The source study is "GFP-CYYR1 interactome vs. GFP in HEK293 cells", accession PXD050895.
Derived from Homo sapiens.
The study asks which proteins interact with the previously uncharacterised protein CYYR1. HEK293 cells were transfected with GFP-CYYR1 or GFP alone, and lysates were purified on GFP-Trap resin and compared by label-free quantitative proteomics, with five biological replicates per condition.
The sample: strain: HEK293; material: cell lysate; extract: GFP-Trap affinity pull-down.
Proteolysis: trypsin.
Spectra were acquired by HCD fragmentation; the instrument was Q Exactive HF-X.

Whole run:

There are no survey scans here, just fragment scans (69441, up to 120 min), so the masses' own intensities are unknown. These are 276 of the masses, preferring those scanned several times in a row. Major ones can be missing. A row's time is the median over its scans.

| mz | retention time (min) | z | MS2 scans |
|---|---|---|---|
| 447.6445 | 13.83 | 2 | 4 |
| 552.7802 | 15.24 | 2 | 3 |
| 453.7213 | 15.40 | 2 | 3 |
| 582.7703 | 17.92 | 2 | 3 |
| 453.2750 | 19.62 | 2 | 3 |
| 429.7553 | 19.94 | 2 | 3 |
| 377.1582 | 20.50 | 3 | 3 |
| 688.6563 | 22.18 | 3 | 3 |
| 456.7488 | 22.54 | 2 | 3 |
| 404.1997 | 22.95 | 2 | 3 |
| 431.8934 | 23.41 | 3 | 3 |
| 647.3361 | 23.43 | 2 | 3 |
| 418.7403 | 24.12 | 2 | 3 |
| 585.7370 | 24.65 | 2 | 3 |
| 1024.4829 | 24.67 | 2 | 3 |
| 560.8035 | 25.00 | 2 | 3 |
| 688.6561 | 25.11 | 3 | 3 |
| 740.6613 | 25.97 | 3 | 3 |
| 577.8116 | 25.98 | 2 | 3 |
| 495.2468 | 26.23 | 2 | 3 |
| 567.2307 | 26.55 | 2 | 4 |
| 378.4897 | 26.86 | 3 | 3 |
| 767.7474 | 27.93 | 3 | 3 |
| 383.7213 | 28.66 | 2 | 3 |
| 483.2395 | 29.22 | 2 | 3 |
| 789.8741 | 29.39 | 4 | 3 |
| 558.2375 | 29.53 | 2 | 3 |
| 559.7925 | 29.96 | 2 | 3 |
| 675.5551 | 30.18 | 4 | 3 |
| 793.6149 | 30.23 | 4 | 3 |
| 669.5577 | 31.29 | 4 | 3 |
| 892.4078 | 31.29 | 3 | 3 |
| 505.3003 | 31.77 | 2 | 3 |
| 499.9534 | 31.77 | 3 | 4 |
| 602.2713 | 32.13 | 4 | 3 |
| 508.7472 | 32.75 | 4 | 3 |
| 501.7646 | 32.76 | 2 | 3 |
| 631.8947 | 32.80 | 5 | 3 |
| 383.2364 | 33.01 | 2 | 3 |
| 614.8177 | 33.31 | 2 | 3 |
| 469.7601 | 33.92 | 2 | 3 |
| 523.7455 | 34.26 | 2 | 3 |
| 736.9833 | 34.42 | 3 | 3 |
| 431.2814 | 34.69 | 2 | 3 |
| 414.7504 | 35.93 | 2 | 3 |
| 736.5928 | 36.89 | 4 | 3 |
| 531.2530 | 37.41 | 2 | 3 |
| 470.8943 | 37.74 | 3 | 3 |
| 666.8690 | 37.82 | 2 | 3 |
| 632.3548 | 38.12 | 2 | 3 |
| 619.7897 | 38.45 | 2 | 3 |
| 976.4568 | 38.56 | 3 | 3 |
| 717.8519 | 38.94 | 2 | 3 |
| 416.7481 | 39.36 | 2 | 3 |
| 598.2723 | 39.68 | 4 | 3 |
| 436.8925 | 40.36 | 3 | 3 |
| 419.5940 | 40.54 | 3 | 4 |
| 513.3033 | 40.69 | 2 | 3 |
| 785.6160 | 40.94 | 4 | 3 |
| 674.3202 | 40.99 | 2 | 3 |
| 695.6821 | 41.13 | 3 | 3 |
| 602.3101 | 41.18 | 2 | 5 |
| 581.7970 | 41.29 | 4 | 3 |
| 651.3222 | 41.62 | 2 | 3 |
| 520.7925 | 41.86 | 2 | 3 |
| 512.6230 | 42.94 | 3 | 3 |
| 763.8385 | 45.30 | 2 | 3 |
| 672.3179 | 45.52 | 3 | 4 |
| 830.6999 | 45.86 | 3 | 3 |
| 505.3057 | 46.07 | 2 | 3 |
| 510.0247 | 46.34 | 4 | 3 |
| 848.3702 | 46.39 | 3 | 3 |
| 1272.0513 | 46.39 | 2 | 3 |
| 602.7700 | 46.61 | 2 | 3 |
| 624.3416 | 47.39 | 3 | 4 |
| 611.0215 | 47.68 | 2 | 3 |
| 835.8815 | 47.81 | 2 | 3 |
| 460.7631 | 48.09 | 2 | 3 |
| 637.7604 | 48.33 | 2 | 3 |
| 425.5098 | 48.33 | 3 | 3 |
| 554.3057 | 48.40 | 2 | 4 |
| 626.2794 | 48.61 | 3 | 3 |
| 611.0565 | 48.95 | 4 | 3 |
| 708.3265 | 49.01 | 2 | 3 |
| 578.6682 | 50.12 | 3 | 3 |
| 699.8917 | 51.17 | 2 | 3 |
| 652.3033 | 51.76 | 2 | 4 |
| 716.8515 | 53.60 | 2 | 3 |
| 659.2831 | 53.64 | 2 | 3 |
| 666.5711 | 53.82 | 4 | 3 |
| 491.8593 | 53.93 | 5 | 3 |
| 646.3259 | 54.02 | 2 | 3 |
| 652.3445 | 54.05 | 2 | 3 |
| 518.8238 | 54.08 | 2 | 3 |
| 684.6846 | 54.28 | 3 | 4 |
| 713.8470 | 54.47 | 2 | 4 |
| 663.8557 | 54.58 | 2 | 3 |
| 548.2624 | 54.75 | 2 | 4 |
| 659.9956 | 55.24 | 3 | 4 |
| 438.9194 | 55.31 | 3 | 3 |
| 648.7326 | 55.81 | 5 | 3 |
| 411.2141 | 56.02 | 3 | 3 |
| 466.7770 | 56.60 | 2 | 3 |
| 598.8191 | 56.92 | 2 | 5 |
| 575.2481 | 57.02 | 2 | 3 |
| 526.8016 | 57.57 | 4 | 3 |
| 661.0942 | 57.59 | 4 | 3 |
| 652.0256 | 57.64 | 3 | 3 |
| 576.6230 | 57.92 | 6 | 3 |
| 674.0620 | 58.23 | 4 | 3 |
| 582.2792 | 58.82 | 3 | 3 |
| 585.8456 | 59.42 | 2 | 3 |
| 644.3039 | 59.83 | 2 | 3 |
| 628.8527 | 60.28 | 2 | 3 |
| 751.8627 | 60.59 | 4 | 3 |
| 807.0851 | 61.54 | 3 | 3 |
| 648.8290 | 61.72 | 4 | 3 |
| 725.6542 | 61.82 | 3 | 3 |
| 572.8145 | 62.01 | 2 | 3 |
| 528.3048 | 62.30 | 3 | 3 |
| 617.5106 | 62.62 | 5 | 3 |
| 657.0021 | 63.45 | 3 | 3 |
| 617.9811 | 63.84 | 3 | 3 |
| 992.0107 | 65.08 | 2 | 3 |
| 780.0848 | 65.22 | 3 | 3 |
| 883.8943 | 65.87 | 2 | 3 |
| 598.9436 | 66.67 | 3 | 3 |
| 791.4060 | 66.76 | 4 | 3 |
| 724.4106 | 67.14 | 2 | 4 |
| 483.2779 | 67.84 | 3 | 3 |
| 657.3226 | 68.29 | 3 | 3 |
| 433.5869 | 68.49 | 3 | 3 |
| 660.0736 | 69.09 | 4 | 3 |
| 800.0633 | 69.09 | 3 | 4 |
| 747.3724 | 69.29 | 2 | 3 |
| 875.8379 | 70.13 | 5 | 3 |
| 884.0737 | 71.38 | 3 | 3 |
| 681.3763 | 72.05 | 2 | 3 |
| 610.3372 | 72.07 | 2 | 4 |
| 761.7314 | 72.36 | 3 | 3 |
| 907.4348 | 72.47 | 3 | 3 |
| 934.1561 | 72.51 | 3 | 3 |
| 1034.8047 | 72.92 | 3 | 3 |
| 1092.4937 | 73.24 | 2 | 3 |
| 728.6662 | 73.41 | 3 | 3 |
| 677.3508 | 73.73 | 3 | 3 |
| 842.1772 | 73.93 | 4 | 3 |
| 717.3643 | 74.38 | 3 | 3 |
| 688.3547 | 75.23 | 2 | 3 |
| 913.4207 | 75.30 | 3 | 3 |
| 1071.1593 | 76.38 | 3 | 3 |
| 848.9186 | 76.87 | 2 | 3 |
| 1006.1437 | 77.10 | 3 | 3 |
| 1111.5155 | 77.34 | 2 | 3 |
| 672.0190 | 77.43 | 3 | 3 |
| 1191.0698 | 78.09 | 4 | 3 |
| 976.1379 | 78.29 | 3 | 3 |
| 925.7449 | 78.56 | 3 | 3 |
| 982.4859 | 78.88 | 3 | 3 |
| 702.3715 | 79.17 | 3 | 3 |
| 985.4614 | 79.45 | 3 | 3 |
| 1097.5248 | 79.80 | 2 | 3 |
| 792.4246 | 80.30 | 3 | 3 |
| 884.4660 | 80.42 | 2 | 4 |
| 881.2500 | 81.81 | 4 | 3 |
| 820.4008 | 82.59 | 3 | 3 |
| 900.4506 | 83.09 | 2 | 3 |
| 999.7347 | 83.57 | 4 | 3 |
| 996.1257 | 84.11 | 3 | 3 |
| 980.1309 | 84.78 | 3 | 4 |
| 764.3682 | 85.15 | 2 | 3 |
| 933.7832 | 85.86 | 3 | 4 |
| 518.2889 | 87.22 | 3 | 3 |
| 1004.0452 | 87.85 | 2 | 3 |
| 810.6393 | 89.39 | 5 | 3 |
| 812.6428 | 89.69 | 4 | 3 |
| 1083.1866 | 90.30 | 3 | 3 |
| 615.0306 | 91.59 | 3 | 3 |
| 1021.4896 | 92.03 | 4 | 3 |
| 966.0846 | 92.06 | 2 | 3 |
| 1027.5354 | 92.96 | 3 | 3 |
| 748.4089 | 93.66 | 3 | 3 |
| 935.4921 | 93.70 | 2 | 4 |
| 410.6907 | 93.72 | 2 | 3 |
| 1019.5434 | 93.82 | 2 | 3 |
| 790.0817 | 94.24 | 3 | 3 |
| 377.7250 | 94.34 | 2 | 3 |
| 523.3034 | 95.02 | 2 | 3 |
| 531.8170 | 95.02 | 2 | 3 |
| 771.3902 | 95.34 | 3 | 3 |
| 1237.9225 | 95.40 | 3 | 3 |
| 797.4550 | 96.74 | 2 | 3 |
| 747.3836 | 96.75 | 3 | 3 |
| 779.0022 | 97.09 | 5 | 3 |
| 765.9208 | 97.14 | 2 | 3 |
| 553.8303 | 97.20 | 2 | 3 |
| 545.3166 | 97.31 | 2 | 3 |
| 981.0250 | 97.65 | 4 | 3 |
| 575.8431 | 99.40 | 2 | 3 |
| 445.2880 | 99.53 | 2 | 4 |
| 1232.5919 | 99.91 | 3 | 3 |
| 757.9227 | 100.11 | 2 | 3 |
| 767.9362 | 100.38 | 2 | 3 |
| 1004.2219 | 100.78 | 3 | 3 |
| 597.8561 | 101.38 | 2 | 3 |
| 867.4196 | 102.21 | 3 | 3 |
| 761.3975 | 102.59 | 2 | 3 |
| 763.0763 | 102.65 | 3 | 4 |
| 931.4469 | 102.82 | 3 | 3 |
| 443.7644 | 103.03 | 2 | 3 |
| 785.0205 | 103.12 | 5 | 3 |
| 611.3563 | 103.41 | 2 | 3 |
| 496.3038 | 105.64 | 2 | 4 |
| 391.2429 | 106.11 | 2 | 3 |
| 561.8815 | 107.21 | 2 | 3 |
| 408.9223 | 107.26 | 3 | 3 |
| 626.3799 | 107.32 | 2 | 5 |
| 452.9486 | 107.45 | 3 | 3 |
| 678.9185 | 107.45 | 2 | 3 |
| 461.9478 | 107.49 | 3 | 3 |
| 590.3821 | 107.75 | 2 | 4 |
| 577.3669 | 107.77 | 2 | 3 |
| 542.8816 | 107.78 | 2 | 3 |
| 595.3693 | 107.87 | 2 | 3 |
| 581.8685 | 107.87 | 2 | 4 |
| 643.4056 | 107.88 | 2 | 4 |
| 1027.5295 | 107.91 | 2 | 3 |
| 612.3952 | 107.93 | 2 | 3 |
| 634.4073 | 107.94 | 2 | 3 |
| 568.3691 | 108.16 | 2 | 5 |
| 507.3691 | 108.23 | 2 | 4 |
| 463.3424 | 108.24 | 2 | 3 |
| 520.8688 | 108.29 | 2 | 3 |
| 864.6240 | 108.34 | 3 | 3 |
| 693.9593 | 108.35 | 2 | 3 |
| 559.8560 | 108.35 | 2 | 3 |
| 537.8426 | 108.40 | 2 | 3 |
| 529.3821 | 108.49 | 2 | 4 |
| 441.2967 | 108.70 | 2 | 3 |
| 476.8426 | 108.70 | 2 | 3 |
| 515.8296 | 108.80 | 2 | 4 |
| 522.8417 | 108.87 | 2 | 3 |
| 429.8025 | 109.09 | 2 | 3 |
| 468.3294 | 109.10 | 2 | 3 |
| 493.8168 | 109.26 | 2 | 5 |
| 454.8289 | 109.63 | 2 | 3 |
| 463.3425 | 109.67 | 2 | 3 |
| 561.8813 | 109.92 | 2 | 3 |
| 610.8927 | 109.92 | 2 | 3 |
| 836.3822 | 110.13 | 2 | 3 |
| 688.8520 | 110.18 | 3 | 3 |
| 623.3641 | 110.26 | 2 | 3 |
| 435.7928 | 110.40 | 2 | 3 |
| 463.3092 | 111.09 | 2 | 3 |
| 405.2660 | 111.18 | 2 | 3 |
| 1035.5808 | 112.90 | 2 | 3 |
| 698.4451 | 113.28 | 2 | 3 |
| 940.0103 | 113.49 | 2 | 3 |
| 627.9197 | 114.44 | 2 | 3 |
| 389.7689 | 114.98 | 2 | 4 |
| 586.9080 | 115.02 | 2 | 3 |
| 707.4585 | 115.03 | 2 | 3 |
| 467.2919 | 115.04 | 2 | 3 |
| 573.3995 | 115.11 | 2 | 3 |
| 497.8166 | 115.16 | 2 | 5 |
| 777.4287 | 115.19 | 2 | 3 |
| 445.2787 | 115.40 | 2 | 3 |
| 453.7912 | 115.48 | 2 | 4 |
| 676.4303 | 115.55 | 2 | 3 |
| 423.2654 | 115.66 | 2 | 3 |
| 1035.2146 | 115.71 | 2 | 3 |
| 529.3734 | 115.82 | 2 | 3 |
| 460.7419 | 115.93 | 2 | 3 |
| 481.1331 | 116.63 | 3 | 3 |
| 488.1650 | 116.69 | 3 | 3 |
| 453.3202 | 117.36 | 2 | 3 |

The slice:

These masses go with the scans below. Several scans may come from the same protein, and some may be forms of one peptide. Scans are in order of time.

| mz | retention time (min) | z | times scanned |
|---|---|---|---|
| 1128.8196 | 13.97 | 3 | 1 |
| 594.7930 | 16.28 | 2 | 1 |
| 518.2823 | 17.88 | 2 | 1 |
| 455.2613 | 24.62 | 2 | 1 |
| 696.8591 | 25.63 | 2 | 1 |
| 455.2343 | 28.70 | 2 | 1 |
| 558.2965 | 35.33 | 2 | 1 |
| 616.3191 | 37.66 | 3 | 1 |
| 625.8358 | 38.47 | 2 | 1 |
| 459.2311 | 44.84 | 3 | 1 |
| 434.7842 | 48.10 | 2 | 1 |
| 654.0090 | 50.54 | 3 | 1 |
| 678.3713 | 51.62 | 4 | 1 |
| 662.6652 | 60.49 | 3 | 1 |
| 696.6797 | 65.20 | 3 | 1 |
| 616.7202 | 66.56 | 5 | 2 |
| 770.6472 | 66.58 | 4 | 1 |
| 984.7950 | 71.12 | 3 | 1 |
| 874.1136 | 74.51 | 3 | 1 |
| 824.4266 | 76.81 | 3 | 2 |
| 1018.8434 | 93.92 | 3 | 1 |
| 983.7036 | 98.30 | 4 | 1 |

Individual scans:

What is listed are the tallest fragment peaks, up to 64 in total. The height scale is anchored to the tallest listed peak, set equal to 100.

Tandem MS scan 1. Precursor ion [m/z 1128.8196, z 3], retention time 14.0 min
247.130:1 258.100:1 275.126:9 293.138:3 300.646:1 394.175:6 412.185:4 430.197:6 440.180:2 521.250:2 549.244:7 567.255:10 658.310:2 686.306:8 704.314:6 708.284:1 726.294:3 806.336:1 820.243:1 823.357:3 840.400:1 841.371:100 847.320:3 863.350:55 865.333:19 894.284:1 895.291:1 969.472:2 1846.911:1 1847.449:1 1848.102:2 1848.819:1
Identified fragments: nothing assigned
Peptide matches: no confident match

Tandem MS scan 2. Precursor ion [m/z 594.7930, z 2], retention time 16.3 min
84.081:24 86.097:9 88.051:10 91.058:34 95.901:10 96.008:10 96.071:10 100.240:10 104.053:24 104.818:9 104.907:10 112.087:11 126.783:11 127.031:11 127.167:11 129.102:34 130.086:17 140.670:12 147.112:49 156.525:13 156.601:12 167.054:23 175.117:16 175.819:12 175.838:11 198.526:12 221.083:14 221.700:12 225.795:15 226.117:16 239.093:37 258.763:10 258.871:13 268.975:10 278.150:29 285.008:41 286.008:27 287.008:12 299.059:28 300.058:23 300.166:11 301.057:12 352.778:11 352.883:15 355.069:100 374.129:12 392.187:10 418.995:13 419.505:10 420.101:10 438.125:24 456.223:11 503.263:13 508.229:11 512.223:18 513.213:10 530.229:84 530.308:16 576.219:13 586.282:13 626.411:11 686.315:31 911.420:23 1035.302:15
Identified fragments: 84.081 -> imm(K-NH3), 104.053 -> imm(M), 112.087 -> imm(R-NH3), 129.102 -> y1-H2O, 130.086 -> y1-NH3, 147.112 -> y1, 278.150 -> y2, 392.187 -> b8++, 456.223 -> b9++, 503.263 -> y4, 513.213 -> b10-NH3++, 586.282 -> parent-NH3++, 686.315 -> b7, 911.420 -> b9
Peptide matches:
- GGTRGQEPQMK [90%]
From: Transcription factor BTF3 (BTF3, P20290)

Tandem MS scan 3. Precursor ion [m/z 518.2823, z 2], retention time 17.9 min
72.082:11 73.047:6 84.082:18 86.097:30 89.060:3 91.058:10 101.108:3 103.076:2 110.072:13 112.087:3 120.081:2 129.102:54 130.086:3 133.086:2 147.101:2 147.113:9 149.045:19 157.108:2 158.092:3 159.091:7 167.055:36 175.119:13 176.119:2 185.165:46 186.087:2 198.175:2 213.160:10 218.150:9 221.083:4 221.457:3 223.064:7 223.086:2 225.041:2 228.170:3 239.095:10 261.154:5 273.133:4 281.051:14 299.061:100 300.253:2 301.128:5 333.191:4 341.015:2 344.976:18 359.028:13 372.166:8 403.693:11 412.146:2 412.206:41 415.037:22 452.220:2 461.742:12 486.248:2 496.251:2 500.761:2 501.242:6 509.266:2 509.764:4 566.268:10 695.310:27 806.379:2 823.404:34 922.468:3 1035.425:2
Identified fragments: 72.082 -> imm(V), 84.082 -> imm(K-NH3), 86.097 -> imm(L/I), 101.108 -> imm(K), 112.087 -> imm(R-NH3), 157.108 -> y1-H2O, 158.092 -> y1-NH3, 175.119 -> y1, 185.165 -> a2, 213.160 -> b2, 403.693 -> y6-NH3++, 412.206 -> y6++, 452.220 -> y3, 461.742 -> y7++, 509.764 -> parent-NH3++, 566.268 -> y4, 695.310 -> y5, 806.379 -> y6-NH3, 823.404 -> y6, 922.468 -> y7
Peptide matches:
- LVKENNYR [99%]
From: THO complex subunit 3 (THOC3, Q96J01)

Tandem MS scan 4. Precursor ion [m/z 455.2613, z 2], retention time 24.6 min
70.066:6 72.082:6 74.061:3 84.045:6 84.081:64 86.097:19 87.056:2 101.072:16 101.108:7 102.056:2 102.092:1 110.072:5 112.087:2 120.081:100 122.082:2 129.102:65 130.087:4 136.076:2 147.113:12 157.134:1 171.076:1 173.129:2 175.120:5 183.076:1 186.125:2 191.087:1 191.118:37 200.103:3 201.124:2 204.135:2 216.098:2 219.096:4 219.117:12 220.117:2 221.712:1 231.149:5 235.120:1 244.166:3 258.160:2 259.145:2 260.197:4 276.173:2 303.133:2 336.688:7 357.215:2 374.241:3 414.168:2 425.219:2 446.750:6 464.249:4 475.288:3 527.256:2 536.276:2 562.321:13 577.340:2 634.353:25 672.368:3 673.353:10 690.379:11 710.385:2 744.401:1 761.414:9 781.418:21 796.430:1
Identified fragments: 74.061 -> imm(T), 84.081 -> imm(K-NH3), 86.097 -> imm(L/I), 101.108 -> a1, 112.087 -> imm(R-NH3), 120.081 -> imm(F), 175.120 -> y1, 258.160 -> b2-H2O, 259.145 -> b2-NH3, 276.173 -> b2, 446.750 -> parent-NH3++, 464.249 -> y4, 577.340 -> y5, 634.353 -> y6, 781.418 -> y7
Peptide matches:
- KFGLTTSR [99%]
From: DNA replication licensing factor MCM5 (MCM5, P33992)

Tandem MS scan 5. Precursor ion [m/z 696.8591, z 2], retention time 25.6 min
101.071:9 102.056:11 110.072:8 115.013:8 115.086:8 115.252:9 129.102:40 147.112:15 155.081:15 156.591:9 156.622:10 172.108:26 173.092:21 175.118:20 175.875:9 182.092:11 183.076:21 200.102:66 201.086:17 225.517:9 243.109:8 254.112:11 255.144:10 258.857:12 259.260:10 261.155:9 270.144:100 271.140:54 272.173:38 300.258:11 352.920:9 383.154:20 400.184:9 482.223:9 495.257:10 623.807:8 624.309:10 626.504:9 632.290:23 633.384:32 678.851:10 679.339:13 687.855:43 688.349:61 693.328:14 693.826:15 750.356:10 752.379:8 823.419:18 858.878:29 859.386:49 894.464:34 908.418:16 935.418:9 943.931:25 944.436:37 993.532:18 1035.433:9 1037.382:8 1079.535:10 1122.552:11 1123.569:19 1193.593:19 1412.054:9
Identified fragments: 101.071 -> a1, 102.056 -> imm(E), 129.102 -> y1-H2O, 147.112 -> y1, 172.108 -> a2, 182.092 -> b2-H2O, 183.076 -> b2-NH3, 200.102 -> b2, 254.112 -> b3-NH3, 261.155 -> y2, 271.140 -> b3, 383.154 -> b4-NH3, 400.184 -> b4, 482.223 -> b5-NH3, 495.257 -> y4, 623.807 -> b12++, 624.309 -> b7-NH3, 687.855 -> parent-H2O++, 688.349 -> parent-NH3++, 752.379 -> y6, 823.419 -> y7, 894.464 -> y8, 993.532 -> y9, 1193.593 -> y11
Peptide matches:
- QAAEVAAEKSFNK [99%]
From: Pre-mRNA-splicing factor RBM22 (RBM22, Q9NW64)

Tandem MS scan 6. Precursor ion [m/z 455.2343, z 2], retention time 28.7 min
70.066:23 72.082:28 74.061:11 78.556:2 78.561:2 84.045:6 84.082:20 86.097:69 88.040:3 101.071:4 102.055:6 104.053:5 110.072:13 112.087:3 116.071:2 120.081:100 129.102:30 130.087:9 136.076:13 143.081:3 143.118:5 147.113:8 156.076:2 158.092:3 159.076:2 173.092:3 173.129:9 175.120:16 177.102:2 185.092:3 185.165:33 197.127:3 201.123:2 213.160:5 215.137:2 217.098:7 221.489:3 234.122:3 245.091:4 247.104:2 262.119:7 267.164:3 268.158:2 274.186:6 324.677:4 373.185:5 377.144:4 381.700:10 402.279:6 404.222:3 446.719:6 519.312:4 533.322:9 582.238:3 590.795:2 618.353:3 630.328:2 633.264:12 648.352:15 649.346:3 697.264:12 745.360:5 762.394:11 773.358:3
Identified fragments: 72.082 -> imm(V), 86.097 -> imm(L/I), 112.087 -> imm(R-NH3), 120.081 -> imm(F), 158.092 -> y1-NH3, 173.129 -> LS-CO internal, 175.120 -> y1, 201.123 -> LS internal, 234.122 -> a2, 245.091 -> b2-NH3, 262.119 -> b2, 324.677 -> y6++, 373.185 -> y7-NH3++, 381.700 -> y7++, 446.719 -> parent-NH3++, 648.352 -> y6, 745.360 -> y7-NH3, 762.394 -> y7
Peptide matches:
- FNAVCLSR [70%]
- something unlisted [30%]
From: Agrin (AGRN, O00468), if the peptide is right

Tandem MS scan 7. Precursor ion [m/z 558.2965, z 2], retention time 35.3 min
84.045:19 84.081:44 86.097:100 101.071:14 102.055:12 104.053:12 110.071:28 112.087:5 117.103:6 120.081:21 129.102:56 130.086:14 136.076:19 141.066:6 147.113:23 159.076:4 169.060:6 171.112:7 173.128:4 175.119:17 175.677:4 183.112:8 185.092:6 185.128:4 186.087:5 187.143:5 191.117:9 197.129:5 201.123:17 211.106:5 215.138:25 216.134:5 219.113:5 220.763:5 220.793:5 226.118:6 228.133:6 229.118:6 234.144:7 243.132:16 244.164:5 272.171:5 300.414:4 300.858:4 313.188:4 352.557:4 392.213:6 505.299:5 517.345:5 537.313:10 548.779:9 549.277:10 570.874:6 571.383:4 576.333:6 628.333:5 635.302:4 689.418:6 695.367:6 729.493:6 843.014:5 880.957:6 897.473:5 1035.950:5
Identified fragments: 112.087 -> imm(R-NH3), 120.081 -> imm(F), 175.119 -> y1, 191.117 -> a2, 219.113 -> b2, 272.171 -> y2, 537.313 -> y5, 897.473 -> y9
Peptide matches:
- AFTTGTPPAPR [45%]
- something unlisted [55%]
From: Leucine-zipper-like transcriptional regulator 1 (LZTR1, Q8N653), if the peptide is right

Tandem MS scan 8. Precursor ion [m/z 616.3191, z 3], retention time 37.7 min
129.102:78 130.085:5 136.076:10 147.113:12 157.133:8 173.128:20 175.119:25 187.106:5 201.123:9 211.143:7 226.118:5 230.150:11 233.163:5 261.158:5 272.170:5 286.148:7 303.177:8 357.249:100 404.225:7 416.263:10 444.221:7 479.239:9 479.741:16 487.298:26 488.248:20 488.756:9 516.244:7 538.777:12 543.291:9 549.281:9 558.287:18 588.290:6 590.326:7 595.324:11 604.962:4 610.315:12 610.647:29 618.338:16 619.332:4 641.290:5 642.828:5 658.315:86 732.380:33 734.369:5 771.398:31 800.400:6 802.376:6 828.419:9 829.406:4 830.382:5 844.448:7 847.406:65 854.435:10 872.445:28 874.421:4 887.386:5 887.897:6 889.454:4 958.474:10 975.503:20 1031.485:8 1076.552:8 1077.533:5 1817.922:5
Identified fragments: 175.119 -> y1, 230.150 -> TK internal, 286.148 -> b2, 303.177 -> y2, 416.263 -> y3, 444.221 -> b4, 479.741 -> y8-NH3++, 487.298 -> y4, 538.777 -> y9++, 543.291 -> b5, 549.281 -> b10-H2O++, 558.287 -> b10++, 595.324 -> y10++, 610.315 -> parent-H2O+++, 610.647 -> parent-NH3+++, 618.338 -> y5, 641.290 -> b6-NH3, 658.315 -> b6, 732.380 -> y6, 771.398 -> b7, 830.382 -> y7-NH3, 844.448 -> a8, 847.406 -> y7, 854.435 -> b8-H2O, 872.445 -> b8, 958.474 -> y8-NH3, 975.503 -> y8, 1076.552 -> y9
Peptide matches:
- RETGVDLTKDNMALQR [99%]
From: Stress-70 protein, mitochondrial (HSPA9, P38646)

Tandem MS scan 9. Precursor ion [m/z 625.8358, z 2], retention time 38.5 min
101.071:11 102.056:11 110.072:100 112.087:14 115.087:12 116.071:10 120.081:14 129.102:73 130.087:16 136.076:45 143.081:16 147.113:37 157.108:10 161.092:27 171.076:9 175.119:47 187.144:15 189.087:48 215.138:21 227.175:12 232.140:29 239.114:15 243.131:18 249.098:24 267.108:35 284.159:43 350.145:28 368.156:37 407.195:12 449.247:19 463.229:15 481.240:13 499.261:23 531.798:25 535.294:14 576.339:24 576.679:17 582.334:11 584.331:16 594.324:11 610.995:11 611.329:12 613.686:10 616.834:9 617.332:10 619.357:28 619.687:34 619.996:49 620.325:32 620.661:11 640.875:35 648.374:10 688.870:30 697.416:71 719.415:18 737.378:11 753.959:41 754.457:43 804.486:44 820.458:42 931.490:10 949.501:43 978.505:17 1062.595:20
Identified fragments: 102.056 -> imm(E), 129.102 -> y1-H2O, 130.087 -> y1-NH3, 147.113 -> y1, 161.092 -> a2, 171.076 -> b2-H2O, 189.087 -> b2, 284.159 -> b3-H2O, 407.195 -> y3, 531.798 -> y9++, 535.294 -> y4, 616.834 -> parent-H2O++, 617.332 -> parent-H2O++ isotope, 648.374 -> y5, 719.415 -> y6, 820.458 -> y7, 931.490 -> y8-H2O, 949.501 -> y8, 1062.595 -> y9
Peptide matches:
- STIETALKMEK [99%]
From: Translational activator of cytochrome c oxidase 1 (TACO1, Q9BSH4)

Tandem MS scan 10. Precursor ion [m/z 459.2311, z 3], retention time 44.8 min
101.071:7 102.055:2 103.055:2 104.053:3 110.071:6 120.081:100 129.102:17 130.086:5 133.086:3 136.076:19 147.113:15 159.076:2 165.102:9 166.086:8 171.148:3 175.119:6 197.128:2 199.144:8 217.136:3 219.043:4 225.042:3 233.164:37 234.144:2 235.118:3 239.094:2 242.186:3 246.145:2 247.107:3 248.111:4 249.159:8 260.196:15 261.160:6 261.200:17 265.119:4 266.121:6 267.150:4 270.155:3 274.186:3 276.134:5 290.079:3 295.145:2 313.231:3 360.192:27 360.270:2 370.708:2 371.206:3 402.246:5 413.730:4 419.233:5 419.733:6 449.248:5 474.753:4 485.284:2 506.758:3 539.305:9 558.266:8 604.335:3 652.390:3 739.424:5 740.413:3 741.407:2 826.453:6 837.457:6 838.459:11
Identified fragments: 101.071 -> imm(Q), 110.071 -> imm(H), 120.081 -> imm(F), 159.076 -> AS internal, 175.119 -> y1, 219.043 -> CD internal, 233.164 -> a2, 261.160 -> b2, 270.155 -> y4++, 274.186 -> y2, 290.079 -> CDA internal, 402.246 -> y3, 413.730 -> y7++, 449.248 -> y8++, 506.758 -> y9++, 539.305 -> y4, 558.266 -> y10++, 652.390 -> y5, 739.424 -> y6, 826.453 -> y7
Peptide matches:
- FICDASSLHQVR [99%]
From: Translational activator of cytochrome c oxidase 1 (TACO1, Q9BSH4)

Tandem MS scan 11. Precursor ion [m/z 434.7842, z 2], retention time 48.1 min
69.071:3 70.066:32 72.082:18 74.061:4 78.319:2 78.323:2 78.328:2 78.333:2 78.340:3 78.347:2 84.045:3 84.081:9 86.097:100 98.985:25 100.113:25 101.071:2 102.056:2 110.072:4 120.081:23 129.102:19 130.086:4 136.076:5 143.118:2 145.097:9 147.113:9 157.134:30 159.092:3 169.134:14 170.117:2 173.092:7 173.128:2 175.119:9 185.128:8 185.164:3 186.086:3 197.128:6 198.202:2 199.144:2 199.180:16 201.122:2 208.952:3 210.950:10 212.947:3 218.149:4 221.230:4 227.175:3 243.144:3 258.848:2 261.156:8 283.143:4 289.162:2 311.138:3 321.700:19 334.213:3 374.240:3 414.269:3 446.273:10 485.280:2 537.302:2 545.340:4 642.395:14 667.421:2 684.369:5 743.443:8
Identified fragments: 70.066 -> imm(P), 72.082 -> imm(V), 86.097 -> imm(L/I), 157.134 -> AI-CO internal, 169.134 -> PV-CO internal, 175.119 -> y1, 185.128 -> AI internal, 197.128 -> PV internal, 199.180 -> a2, 227.175 -> b2, 321.700 -> y6++, 446.273 -> y4, 545.340 -> y5, 642.395 -> y6
Peptide matches:
- ILPVSAIR [80%]
- LLPSLIGR [15%]
From: 1-phosphatidylinositol 4,5-bisphosphate phosphodiesterase beta-3 (PLCB3, Q01970), if the peptide is right

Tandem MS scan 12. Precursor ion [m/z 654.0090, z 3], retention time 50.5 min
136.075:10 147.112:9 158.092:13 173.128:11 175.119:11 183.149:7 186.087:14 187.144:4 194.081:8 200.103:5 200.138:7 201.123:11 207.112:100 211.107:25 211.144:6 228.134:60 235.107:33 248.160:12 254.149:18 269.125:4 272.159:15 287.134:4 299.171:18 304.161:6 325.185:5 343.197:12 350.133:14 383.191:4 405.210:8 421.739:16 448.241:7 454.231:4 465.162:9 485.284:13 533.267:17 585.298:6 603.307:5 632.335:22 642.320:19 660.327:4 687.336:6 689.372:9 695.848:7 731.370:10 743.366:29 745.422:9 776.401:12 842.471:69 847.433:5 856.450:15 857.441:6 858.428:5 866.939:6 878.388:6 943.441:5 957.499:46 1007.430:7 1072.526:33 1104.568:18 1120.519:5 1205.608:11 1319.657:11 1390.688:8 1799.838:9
Identified fragments: 147.112 -> y1, 200.138 -> a2, 211.107 -> b2-NH3, 228.134 -> b2, 248.160 -> y2, 254.149 -> ASL-H2O internal, 269.125 -> QAS-H2O internal, 272.159 -> ASL internal, 287.134 -> QAS internal, 299.171 -> b3, 343.197 -> ASLA internal, 448.241 -> y4, 585.298 -> y5, 603.307 -> y11++, 642.320 -> y6, 660.327 -> y12++, 687.336 -> y13-NH3++, 695.848 -> y13++, 731.370 -> y14++, 743.366 -> y7, 856.450 -> b9, 858.428 -> y17-NH3++, 866.939 -> y17++, 957.499 -> y9, 1104.568 -> b11, 1205.608 -> y11, 1319.657 -> y12, 1390.688 -> y13
Peptide matches:
- VQASLAANTFTITGHAETK [99%]
From: Transcription factor BTF3 (BTF3, P20290)
Looks chimeric with: SFDDPIVQTER, charge 2, m/z 653.82; its peaks: 175.119 -> y1, 235.107 -> b2, 304.161 -> y2, 350.133 -> b3, 405.210 -> y3, 465.162 -> b4, 533.267 -> y4, 632.335 -> y5, 745.422 -> y6, 842.471 -> y7, 1072.526 -> y9

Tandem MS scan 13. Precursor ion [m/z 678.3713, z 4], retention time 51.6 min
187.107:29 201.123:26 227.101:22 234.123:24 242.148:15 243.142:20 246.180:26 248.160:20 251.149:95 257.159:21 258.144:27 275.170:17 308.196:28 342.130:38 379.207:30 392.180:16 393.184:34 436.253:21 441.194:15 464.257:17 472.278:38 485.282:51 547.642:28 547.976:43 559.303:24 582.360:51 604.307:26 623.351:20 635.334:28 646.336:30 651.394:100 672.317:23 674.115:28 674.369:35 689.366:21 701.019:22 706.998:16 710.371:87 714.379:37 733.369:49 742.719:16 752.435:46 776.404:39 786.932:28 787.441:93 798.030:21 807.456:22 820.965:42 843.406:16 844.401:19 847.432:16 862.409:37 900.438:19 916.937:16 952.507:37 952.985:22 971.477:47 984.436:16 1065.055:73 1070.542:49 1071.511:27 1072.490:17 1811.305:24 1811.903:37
Identified fragments: 201.123 -> a2, 257.159 -> y2-H2O, 258.144 -> y2-NH3, 275.170 -> y2, 308.196 -> PPL internal, 436.253 -> QPPL internal, 547.642 -> y14+++, 547.976 -> y14+++ isotope, 582.360 -> y5, 604.307 -> b11++, 623.351 -> y17+++, 635.334 -> b17+++, 674.115 -> parent-NH3++++, 674.369 -> parent-NH3++++ isotope, 710.371 -> b19+++, 714.379 -> b6, 742.719 -> b20+++, 752.435 -> y13++, 807.456 -> y7, 820.965 -> y14++, 843.406 -> b7, 900.438 -> b8, 952.507 -> b17++, 971.477 -> b9, 1065.055 -> b19++, 1070.542 -> b10
Peptide matches:
- IDRLTDEGAVHVNDRIVPQPPLQK [90%]
From: Protein transport protein Sec24B (SEC24B, O95487)

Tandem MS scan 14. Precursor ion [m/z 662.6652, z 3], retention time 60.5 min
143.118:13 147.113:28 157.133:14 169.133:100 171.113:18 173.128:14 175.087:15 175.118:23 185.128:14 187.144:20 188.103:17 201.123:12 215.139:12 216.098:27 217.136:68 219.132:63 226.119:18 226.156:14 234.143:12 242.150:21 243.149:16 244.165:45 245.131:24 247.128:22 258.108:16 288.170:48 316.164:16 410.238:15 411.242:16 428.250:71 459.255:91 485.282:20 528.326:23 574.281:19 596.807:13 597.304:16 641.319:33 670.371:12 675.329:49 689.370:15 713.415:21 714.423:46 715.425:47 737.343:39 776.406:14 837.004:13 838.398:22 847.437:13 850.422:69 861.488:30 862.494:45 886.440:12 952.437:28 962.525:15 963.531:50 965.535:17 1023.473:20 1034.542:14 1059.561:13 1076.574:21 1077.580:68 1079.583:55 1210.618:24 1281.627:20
Identified fragments: 147.113 -> y1, 234.143 -> y2, 459.255 -> y4, 574.281 -> y5, 675.329 -> y6, 737.343 -> b7, 838.398 -> y7, 850.422 -> b8, 952.437 -> y8, 963.531 -> b9, 1023.473 -> y9, 1034.542 -> b10
Peptide matches:
- KYSDVSGLLANYTDPQSK [99%]
From: INO80 complex subunit C (INO80C, Q6PI98)

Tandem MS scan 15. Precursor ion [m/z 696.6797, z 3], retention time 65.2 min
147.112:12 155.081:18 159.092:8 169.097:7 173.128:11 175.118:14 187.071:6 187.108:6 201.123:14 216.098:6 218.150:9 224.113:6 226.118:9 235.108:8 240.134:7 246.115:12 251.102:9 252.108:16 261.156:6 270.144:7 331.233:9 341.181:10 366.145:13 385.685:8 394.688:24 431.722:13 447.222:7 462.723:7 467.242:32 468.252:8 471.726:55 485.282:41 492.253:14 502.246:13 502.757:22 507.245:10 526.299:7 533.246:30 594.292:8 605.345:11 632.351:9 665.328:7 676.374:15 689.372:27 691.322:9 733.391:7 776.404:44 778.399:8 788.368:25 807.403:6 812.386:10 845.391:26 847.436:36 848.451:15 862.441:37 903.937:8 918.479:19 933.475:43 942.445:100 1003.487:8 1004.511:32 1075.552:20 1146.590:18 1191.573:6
Identified fragments: 155.081 -> PG internal, 169.097 -> AP internal, 175.118 -> y1, 187.071 -> GE internal, 226.118 -> APG internal, 240.134 -> AAP internal, 385.685 -> y8-H2O++, 394.688 -> y8++, 431.722 -> b9++, 462.723 -> y10-H2O++, 467.242 -> b10++, 471.726 -> y10++, 492.253 -> b5, 502.757 -> b11++, 507.245 -> y11++, 533.246 -> y5, 605.345 -> b6, 676.374 -> b7, 691.322 -> y7, 733.391 -> b8, 778.399 -> b18++, 788.368 -> y8, 845.391 -> y9, 862.441 -> b9, 933.475 -> b10, 942.445 -> y10, 1004.511 -> b11, 1075.552 -> b12, 1146.590 -> b13
Peptide matches:
- [Acetyl]-AALGHLAGEAAAAPGPGTPCASR [99%]
From: UPF0488 protein C8orf33 (C8orf33, Q9H7E9)

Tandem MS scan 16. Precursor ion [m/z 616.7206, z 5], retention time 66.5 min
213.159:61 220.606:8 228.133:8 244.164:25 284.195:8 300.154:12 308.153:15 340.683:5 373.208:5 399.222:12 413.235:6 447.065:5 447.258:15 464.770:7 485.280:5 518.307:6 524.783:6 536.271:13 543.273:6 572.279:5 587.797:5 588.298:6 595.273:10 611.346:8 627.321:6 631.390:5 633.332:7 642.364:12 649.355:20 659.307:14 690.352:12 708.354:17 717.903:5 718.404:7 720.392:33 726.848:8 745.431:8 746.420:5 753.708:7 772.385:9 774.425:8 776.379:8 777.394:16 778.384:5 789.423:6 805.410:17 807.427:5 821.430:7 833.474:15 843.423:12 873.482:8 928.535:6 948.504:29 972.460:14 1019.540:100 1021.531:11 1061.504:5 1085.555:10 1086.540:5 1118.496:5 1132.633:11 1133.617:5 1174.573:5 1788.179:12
Identified fragments: 543.273 -> y10++, 572.279 -> y5, 595.273 -> b5, 659.307 -> y6, 690.352 -> b6-H2O, 708.354 -> b6, 753.708 -> y22+++, 772.385 -> y7, 821.430 -> b7, 843.423 -> y8, 972.460 -> y9, 1085.555 -> y10
Peptide matches:
- SKDTYLLYEGRGPGGSSLLIEALSNSSHK [90%]
From: Translational activator of cytochrome c oxidase 1 (TACO1, Q9BSH4)

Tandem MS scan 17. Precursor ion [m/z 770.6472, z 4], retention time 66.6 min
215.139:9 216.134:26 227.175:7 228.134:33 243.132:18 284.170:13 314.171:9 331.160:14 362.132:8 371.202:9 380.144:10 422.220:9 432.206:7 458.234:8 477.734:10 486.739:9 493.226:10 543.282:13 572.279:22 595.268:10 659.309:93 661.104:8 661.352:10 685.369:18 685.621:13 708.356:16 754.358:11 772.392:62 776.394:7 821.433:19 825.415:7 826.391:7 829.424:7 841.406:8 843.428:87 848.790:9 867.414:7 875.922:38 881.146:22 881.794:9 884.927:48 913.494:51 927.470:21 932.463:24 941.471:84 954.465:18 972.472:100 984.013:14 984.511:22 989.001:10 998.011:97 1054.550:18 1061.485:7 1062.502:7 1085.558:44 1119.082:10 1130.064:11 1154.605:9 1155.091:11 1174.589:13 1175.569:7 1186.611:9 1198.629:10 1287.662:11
The same neutral mass as scan 16, at another charge and at about the same time. Shared peaks include that scan's b7, y5, y6, y7, y8, y9, y10 and y10++.
Identified fragments: 215.139 -> IE-CO internal, 216.134 -> b2, 227.175 -> LL internal, 243.132 -> IE internal, 284.170 -> y2, 314.171 -> IEA internal, 331.160 -> b3, 362.132 -> DTY-H2O internal, 371.202 -> y3, 380.144 -> DTY internal, 422.220 -> y8++, 432.206 -> b4, 458.234 -> y4, 477.734 -> y9-H2O++, 486.739 -> y9++, 493.226 -> DTYL internal, 543.282 -> y10++, 572.279 -> y5, 595.268 -> b5, 659.309 -> y6, 708.356 -> b6, 772.392 -> y7, 821.433 -> b7, 825.415 -> y8-H2O, 826.391 -> y8-NH3, 841.406 -> b16++, 843.428 -> y8, 875.922 -> b17-H2O++, 884.927 -> b17++, 932.463 -> b18-H2O++, 941.471 -> b18++, 954.465 -> y9-H2O, 972.472 -> y9, 984.013 -> y20++, 984.511 -> b8, 989.001 -> b19-H2O++, 998.011 -> b19++, 1054.550 -> b20++, 1085.558 -> y10, 1119.082 -> b21++, 1130.064 -> y22++, 1154.605 -> b22++, 1186.611 -> y23++, 1198.629 -> y11
Peptide matches:
- SKDTYLLYEGRGPGGSSLLIEALSNSSHK [99%]
From: Translational activator of cytochrome c oxidase 1 (TACO1, Q9BSH4)

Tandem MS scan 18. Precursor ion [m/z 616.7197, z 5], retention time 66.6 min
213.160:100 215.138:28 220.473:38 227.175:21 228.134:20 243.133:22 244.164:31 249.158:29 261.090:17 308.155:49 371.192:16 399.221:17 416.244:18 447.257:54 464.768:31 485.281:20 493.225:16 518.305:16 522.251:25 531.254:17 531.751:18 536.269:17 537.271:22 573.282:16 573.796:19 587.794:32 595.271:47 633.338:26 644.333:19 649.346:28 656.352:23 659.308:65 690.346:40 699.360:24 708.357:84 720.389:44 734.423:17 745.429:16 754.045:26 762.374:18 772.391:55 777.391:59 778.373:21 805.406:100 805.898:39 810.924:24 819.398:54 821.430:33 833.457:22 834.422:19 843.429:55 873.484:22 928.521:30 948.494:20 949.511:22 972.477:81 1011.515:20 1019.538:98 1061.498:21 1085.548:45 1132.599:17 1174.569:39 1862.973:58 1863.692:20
The same neutral mass as scan 17, at another charge and at about the same time. The peaks in common include that scan's b5, b6, b7, y6, y7, y8, y9 and y10.
Identified fragments: 493.225 -> DTYL internal, 595.271 -> b5, 656.352 -> y20+++, 659.308 -> y6, 690.346 -> b6-H2O, 699.360 -> y21+++, 708.357 -> b6, 772.391 -> y7, 821.430 -> b7, 843.429 -> y8, 972.477 -> y9, 1085.548 -> y10
Peptide matches:
- SKDTYLLYEGRGPGGSSLLIEALSNSSHK [90%]
From: Translational activator of cytochrome c oxidase 1 (TACO1, Q9BSH4)

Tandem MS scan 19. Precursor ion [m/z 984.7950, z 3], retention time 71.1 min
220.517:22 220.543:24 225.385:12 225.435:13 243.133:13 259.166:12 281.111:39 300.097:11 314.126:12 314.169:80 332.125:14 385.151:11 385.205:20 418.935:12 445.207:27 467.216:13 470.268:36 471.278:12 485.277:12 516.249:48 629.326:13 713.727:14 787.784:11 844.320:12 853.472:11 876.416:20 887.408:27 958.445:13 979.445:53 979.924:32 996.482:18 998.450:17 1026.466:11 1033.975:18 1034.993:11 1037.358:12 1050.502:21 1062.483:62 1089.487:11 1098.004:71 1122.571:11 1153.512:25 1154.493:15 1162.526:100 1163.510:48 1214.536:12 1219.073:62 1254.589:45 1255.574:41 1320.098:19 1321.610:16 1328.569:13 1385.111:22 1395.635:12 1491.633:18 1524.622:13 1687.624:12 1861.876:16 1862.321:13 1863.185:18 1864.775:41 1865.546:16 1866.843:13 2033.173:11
Identified fragments: 243.133 -> LE internal, 314.169 -> b3, 332.125 -> EMA internal, 385.205 -> AIEA internal, 445.207 -> b4, 516.249 -> b5, 629.326 -> b6, 876.416 -> y14++, 998.450 -> y16++, 1033.975 -> y17++, 1050.502 -> y8, 1062.483 -> y18++, 1089.487 -> y19-NH3++, 1098.004 -> y19++, 1153.512 -> y20-H2O++, 1162.526 -> y20++, 1214.536 -> b22-H2O++, 1219.073 -> y21++, 1254.589 -> y22++, 1320.098 -> y23++, 1321.610 -> b24-NH3++, 1395.635 -> y11, 1866.843 -> y15
Peptide matches:
- ALEMAIEAGAEDVKETEDEEERNVFK [90%]
From: Translational activator of cytochrome c oxidase 1 (TACO1, Q9BSH4)

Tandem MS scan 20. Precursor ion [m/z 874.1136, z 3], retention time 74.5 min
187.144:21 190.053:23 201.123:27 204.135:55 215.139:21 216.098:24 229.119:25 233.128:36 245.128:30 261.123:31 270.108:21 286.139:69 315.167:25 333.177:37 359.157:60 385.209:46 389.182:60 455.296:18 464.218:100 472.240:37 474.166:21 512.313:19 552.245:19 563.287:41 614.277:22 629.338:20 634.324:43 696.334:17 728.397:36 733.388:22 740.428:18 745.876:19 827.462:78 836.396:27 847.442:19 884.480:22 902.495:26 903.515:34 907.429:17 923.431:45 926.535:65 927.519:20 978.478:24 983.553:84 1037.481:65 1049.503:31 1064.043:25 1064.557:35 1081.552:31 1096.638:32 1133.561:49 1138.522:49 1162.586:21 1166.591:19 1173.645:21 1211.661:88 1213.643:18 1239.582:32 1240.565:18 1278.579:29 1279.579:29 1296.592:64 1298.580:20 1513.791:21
Identified fragments: 201.123 -> ID-CO internal, 204.135 -> y2, 216.098 -> TN internal, 229.119 -> ID internal, 270.108 -> b3-H2O, 286.139 -> GID internal, 315.167 -> y3-H2O, 333.177 -> y3, 359.157 -> b4, 385.209 -> VGID internal, 464.218 -> y4, 472.240 -> b5, 563.287 -> y5, 634.324 -> y6, 696.334 -> y14-H2O++, 728.397 -> b8, 733.388 -> y7, 827.462 -> b9, 836.396 -> y8, 923.431 -> y9, 926.535 -> b10, 983.553 -> b11, 1037.481 -> y10, 1096.638 -> b12, 1138.522 -> y11, 1211.661 -> b13, 1239.582 -> y12, 1278.579 -> y13-H2O, 1279.579 -> y13-NH3, 1296.592 -> y13
Peptide matches:
- ASEAIKGAVVGIDLGTTNSCVAVMEGK [99%]
From: Stress-70 protein, mitochondrial (HSPA9, P38646)

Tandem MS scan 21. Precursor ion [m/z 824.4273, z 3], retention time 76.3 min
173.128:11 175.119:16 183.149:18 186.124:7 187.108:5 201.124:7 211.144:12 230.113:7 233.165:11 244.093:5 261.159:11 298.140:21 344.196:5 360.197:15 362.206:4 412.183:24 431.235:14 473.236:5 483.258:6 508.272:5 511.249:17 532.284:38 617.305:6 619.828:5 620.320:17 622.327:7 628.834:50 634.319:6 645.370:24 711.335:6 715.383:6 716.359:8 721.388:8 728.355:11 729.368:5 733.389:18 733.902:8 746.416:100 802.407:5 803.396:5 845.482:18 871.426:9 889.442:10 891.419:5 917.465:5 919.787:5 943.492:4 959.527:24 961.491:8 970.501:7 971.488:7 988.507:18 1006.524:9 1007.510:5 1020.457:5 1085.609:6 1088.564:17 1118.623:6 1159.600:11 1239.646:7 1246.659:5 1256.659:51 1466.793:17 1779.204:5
Identified fragments: 175.119 -> y1, 233.165 -> a2, 261.159 -> b2, 473.236 -> b4, 532.284 -> y5, 733.389 -> y13-H2O++, 802.407 -> b7-H2O, 917.465 -> b8, 961.491 -> b17-H2O++, 970.501 -> b17++, 988.507 -> b9
Peptide matches:
- LFPDSLFPADSEHNKLKASQAR [90%]
From: Mitogen-activated protein kinase 10 (MAPK10, P53779)

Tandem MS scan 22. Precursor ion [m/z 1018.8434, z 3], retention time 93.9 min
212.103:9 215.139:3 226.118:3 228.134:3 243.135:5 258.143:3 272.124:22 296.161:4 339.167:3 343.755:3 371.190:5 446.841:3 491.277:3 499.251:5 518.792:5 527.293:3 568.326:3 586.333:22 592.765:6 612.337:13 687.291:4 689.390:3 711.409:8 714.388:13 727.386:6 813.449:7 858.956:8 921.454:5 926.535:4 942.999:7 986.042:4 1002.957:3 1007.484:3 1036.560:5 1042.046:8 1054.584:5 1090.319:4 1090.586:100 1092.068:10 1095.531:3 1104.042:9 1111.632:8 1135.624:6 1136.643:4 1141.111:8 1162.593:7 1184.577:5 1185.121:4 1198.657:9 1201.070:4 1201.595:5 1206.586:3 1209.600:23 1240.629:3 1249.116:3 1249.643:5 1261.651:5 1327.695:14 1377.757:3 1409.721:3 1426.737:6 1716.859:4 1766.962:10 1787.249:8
Identified fragments: 228.134 -> VGA internal, 258.143 -> b3, 296.161 -> TPP internal, 687.291 -> b7, 858.956 -> y16++, 921.454 -> y7, 942.999 -> y18++, 1042.046 -> y20++, 1090.586 -> y21++, 1141.111 -> y22++, 1162.593 -> y10, 1240.629 -> y24-NH3++, 1249.116 -> y24++, 1261.651 -> y11
Peptide matches:
- SVADGQESTPPTPAPTSGIVGALMEVMQKR [90%]
From: Actin nucleation-promoting factor WASL (WASL, O00401)

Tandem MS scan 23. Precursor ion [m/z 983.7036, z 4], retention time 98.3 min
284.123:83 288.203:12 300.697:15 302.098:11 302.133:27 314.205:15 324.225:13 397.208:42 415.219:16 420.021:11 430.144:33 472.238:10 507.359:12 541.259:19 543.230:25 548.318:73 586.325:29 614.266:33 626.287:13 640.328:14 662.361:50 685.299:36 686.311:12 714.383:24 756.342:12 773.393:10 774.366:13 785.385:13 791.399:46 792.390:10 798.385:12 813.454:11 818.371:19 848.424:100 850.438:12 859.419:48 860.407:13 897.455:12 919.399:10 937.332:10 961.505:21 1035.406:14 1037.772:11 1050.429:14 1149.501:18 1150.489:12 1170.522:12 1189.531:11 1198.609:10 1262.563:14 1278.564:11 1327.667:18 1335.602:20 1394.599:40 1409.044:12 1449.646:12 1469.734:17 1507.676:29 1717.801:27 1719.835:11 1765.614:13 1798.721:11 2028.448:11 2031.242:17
Identified fragments: 284.123 -> b3-H2O, 288.203 -> y2, 302.098 -> DAD internal, 302.133 -> b3, 324.225 -> PIL internal, 397.208 -> b4-H2O, 415.219 -> b4, 472.238 -> b5, 541.259 -> b6-H2O, 548.318 -> y4, 662.361 -> y5, 756.342 -> b8-H2O, 773.393 -> y6-H2O, 774.366 -> b8, 791.399 -> y6, 818.371 -> b14++, 848.424 -> y7, 919.399 -> b9-H2O, 961.505 -> y8, 1335.602 -> b12, 1449.646 -> b13, 1719.835 -> y15
Peptide matches:
- [Acetyl]-ATSLGSNTYNRQNWEDADFPILCQTCLGENPYIR [90%]
From: Pre-mRNA-splicing factor RBM22 (RBM22, Q9NW64)

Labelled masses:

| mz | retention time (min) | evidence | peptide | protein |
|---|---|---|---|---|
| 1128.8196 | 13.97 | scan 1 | unassigned | - |
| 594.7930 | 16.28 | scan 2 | GGTRGQEPQMK | BTF3 |
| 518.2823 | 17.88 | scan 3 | LVKENNYR | THOC3 |
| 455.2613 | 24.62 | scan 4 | KFGLTTSR | MCM5 |
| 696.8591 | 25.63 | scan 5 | QAAEVAAEKSFNK | RBM22 |
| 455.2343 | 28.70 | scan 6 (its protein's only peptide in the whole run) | FNAVCLSR (uncertain) | AGRN, if the peptide is right (rests on one peptide) |
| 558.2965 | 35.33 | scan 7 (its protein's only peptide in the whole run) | AFTTGTPPAPR (only a guess) | LZTR1, if the peptide is right (rests on one peptide) |
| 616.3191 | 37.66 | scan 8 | RETGVDLTKDNMALQR | HSPA9 |
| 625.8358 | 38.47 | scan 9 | STIETALKMEK | TACO1 |
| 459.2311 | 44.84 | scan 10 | FICDASSLHQVR | TACO1 |
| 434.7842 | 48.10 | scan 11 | ILPVSAIR (uncertain) | PLCB3, if the peptide is right |
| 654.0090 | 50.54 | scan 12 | VQASLAANTFTITGHAETK | BTF3 |
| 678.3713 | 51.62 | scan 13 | IDRLTDEGAVHVNDRIVPQPPLQK | SEC24B |
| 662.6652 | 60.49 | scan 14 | KYSDVSGLLANYTDPQSK | INO80C |
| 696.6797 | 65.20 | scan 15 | [Acetyl]-AALGHLAGEAAAAPGPGTPCASR | C8orf33 |
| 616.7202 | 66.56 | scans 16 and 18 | SKDTYLLYEGRGPGGSSLLIEALSNSSHK | TACO1 |
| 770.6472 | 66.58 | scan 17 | SKDTYLLYEGRGPGGSSLLIEALSNSSHK | TACO1 |
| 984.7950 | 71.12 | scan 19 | ALEMAIEAGAEDVKETEDEEERNVFK | TACO1 |
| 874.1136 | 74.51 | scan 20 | ASEAIKGAVVGIDLGTTNSCVAVMEGK | HSPA9 |
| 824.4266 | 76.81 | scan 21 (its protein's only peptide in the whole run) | LFPDSLFPADSEHNKLKASQAR | MAPK10 (rests on one peptide) |
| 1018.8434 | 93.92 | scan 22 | SVADGQESTPPTPAPTSGIVGALMEVMQKR | WASL |
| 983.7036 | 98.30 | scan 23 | [Acetyl]-ATSLGSNTYNRQNWEDADFPILCQTCLGENPYIR | RBM22 |

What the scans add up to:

- Scans 2 and 12: 2 peptides of Transcription factor BTF3 (BTF3, P20290). These scans cover residues 36-46 and 123-141 of its 206 residues.
- Scans 5 and 23: 2 peptides of Pre-mRNA-splicing factor RBM22 (RBM22, Q9NW64). These scans cover residues 2-35 and 278-290 of its 420 residues.
- Scans 8 and 20: 2 peptides of Stress-70 protein, mitochondrial (HSPA9, P38646). These scans cover residues 47-73 and 292-307 of its 679 residues.
- Scans 9, 10, 16, 17, 18 and 19: 4 peptides of Translational activator of cytochrome c oxidase 1 (TACO1, Q9BSH4). These scans cover residues 120-159 and 206-243 of its 297 residues.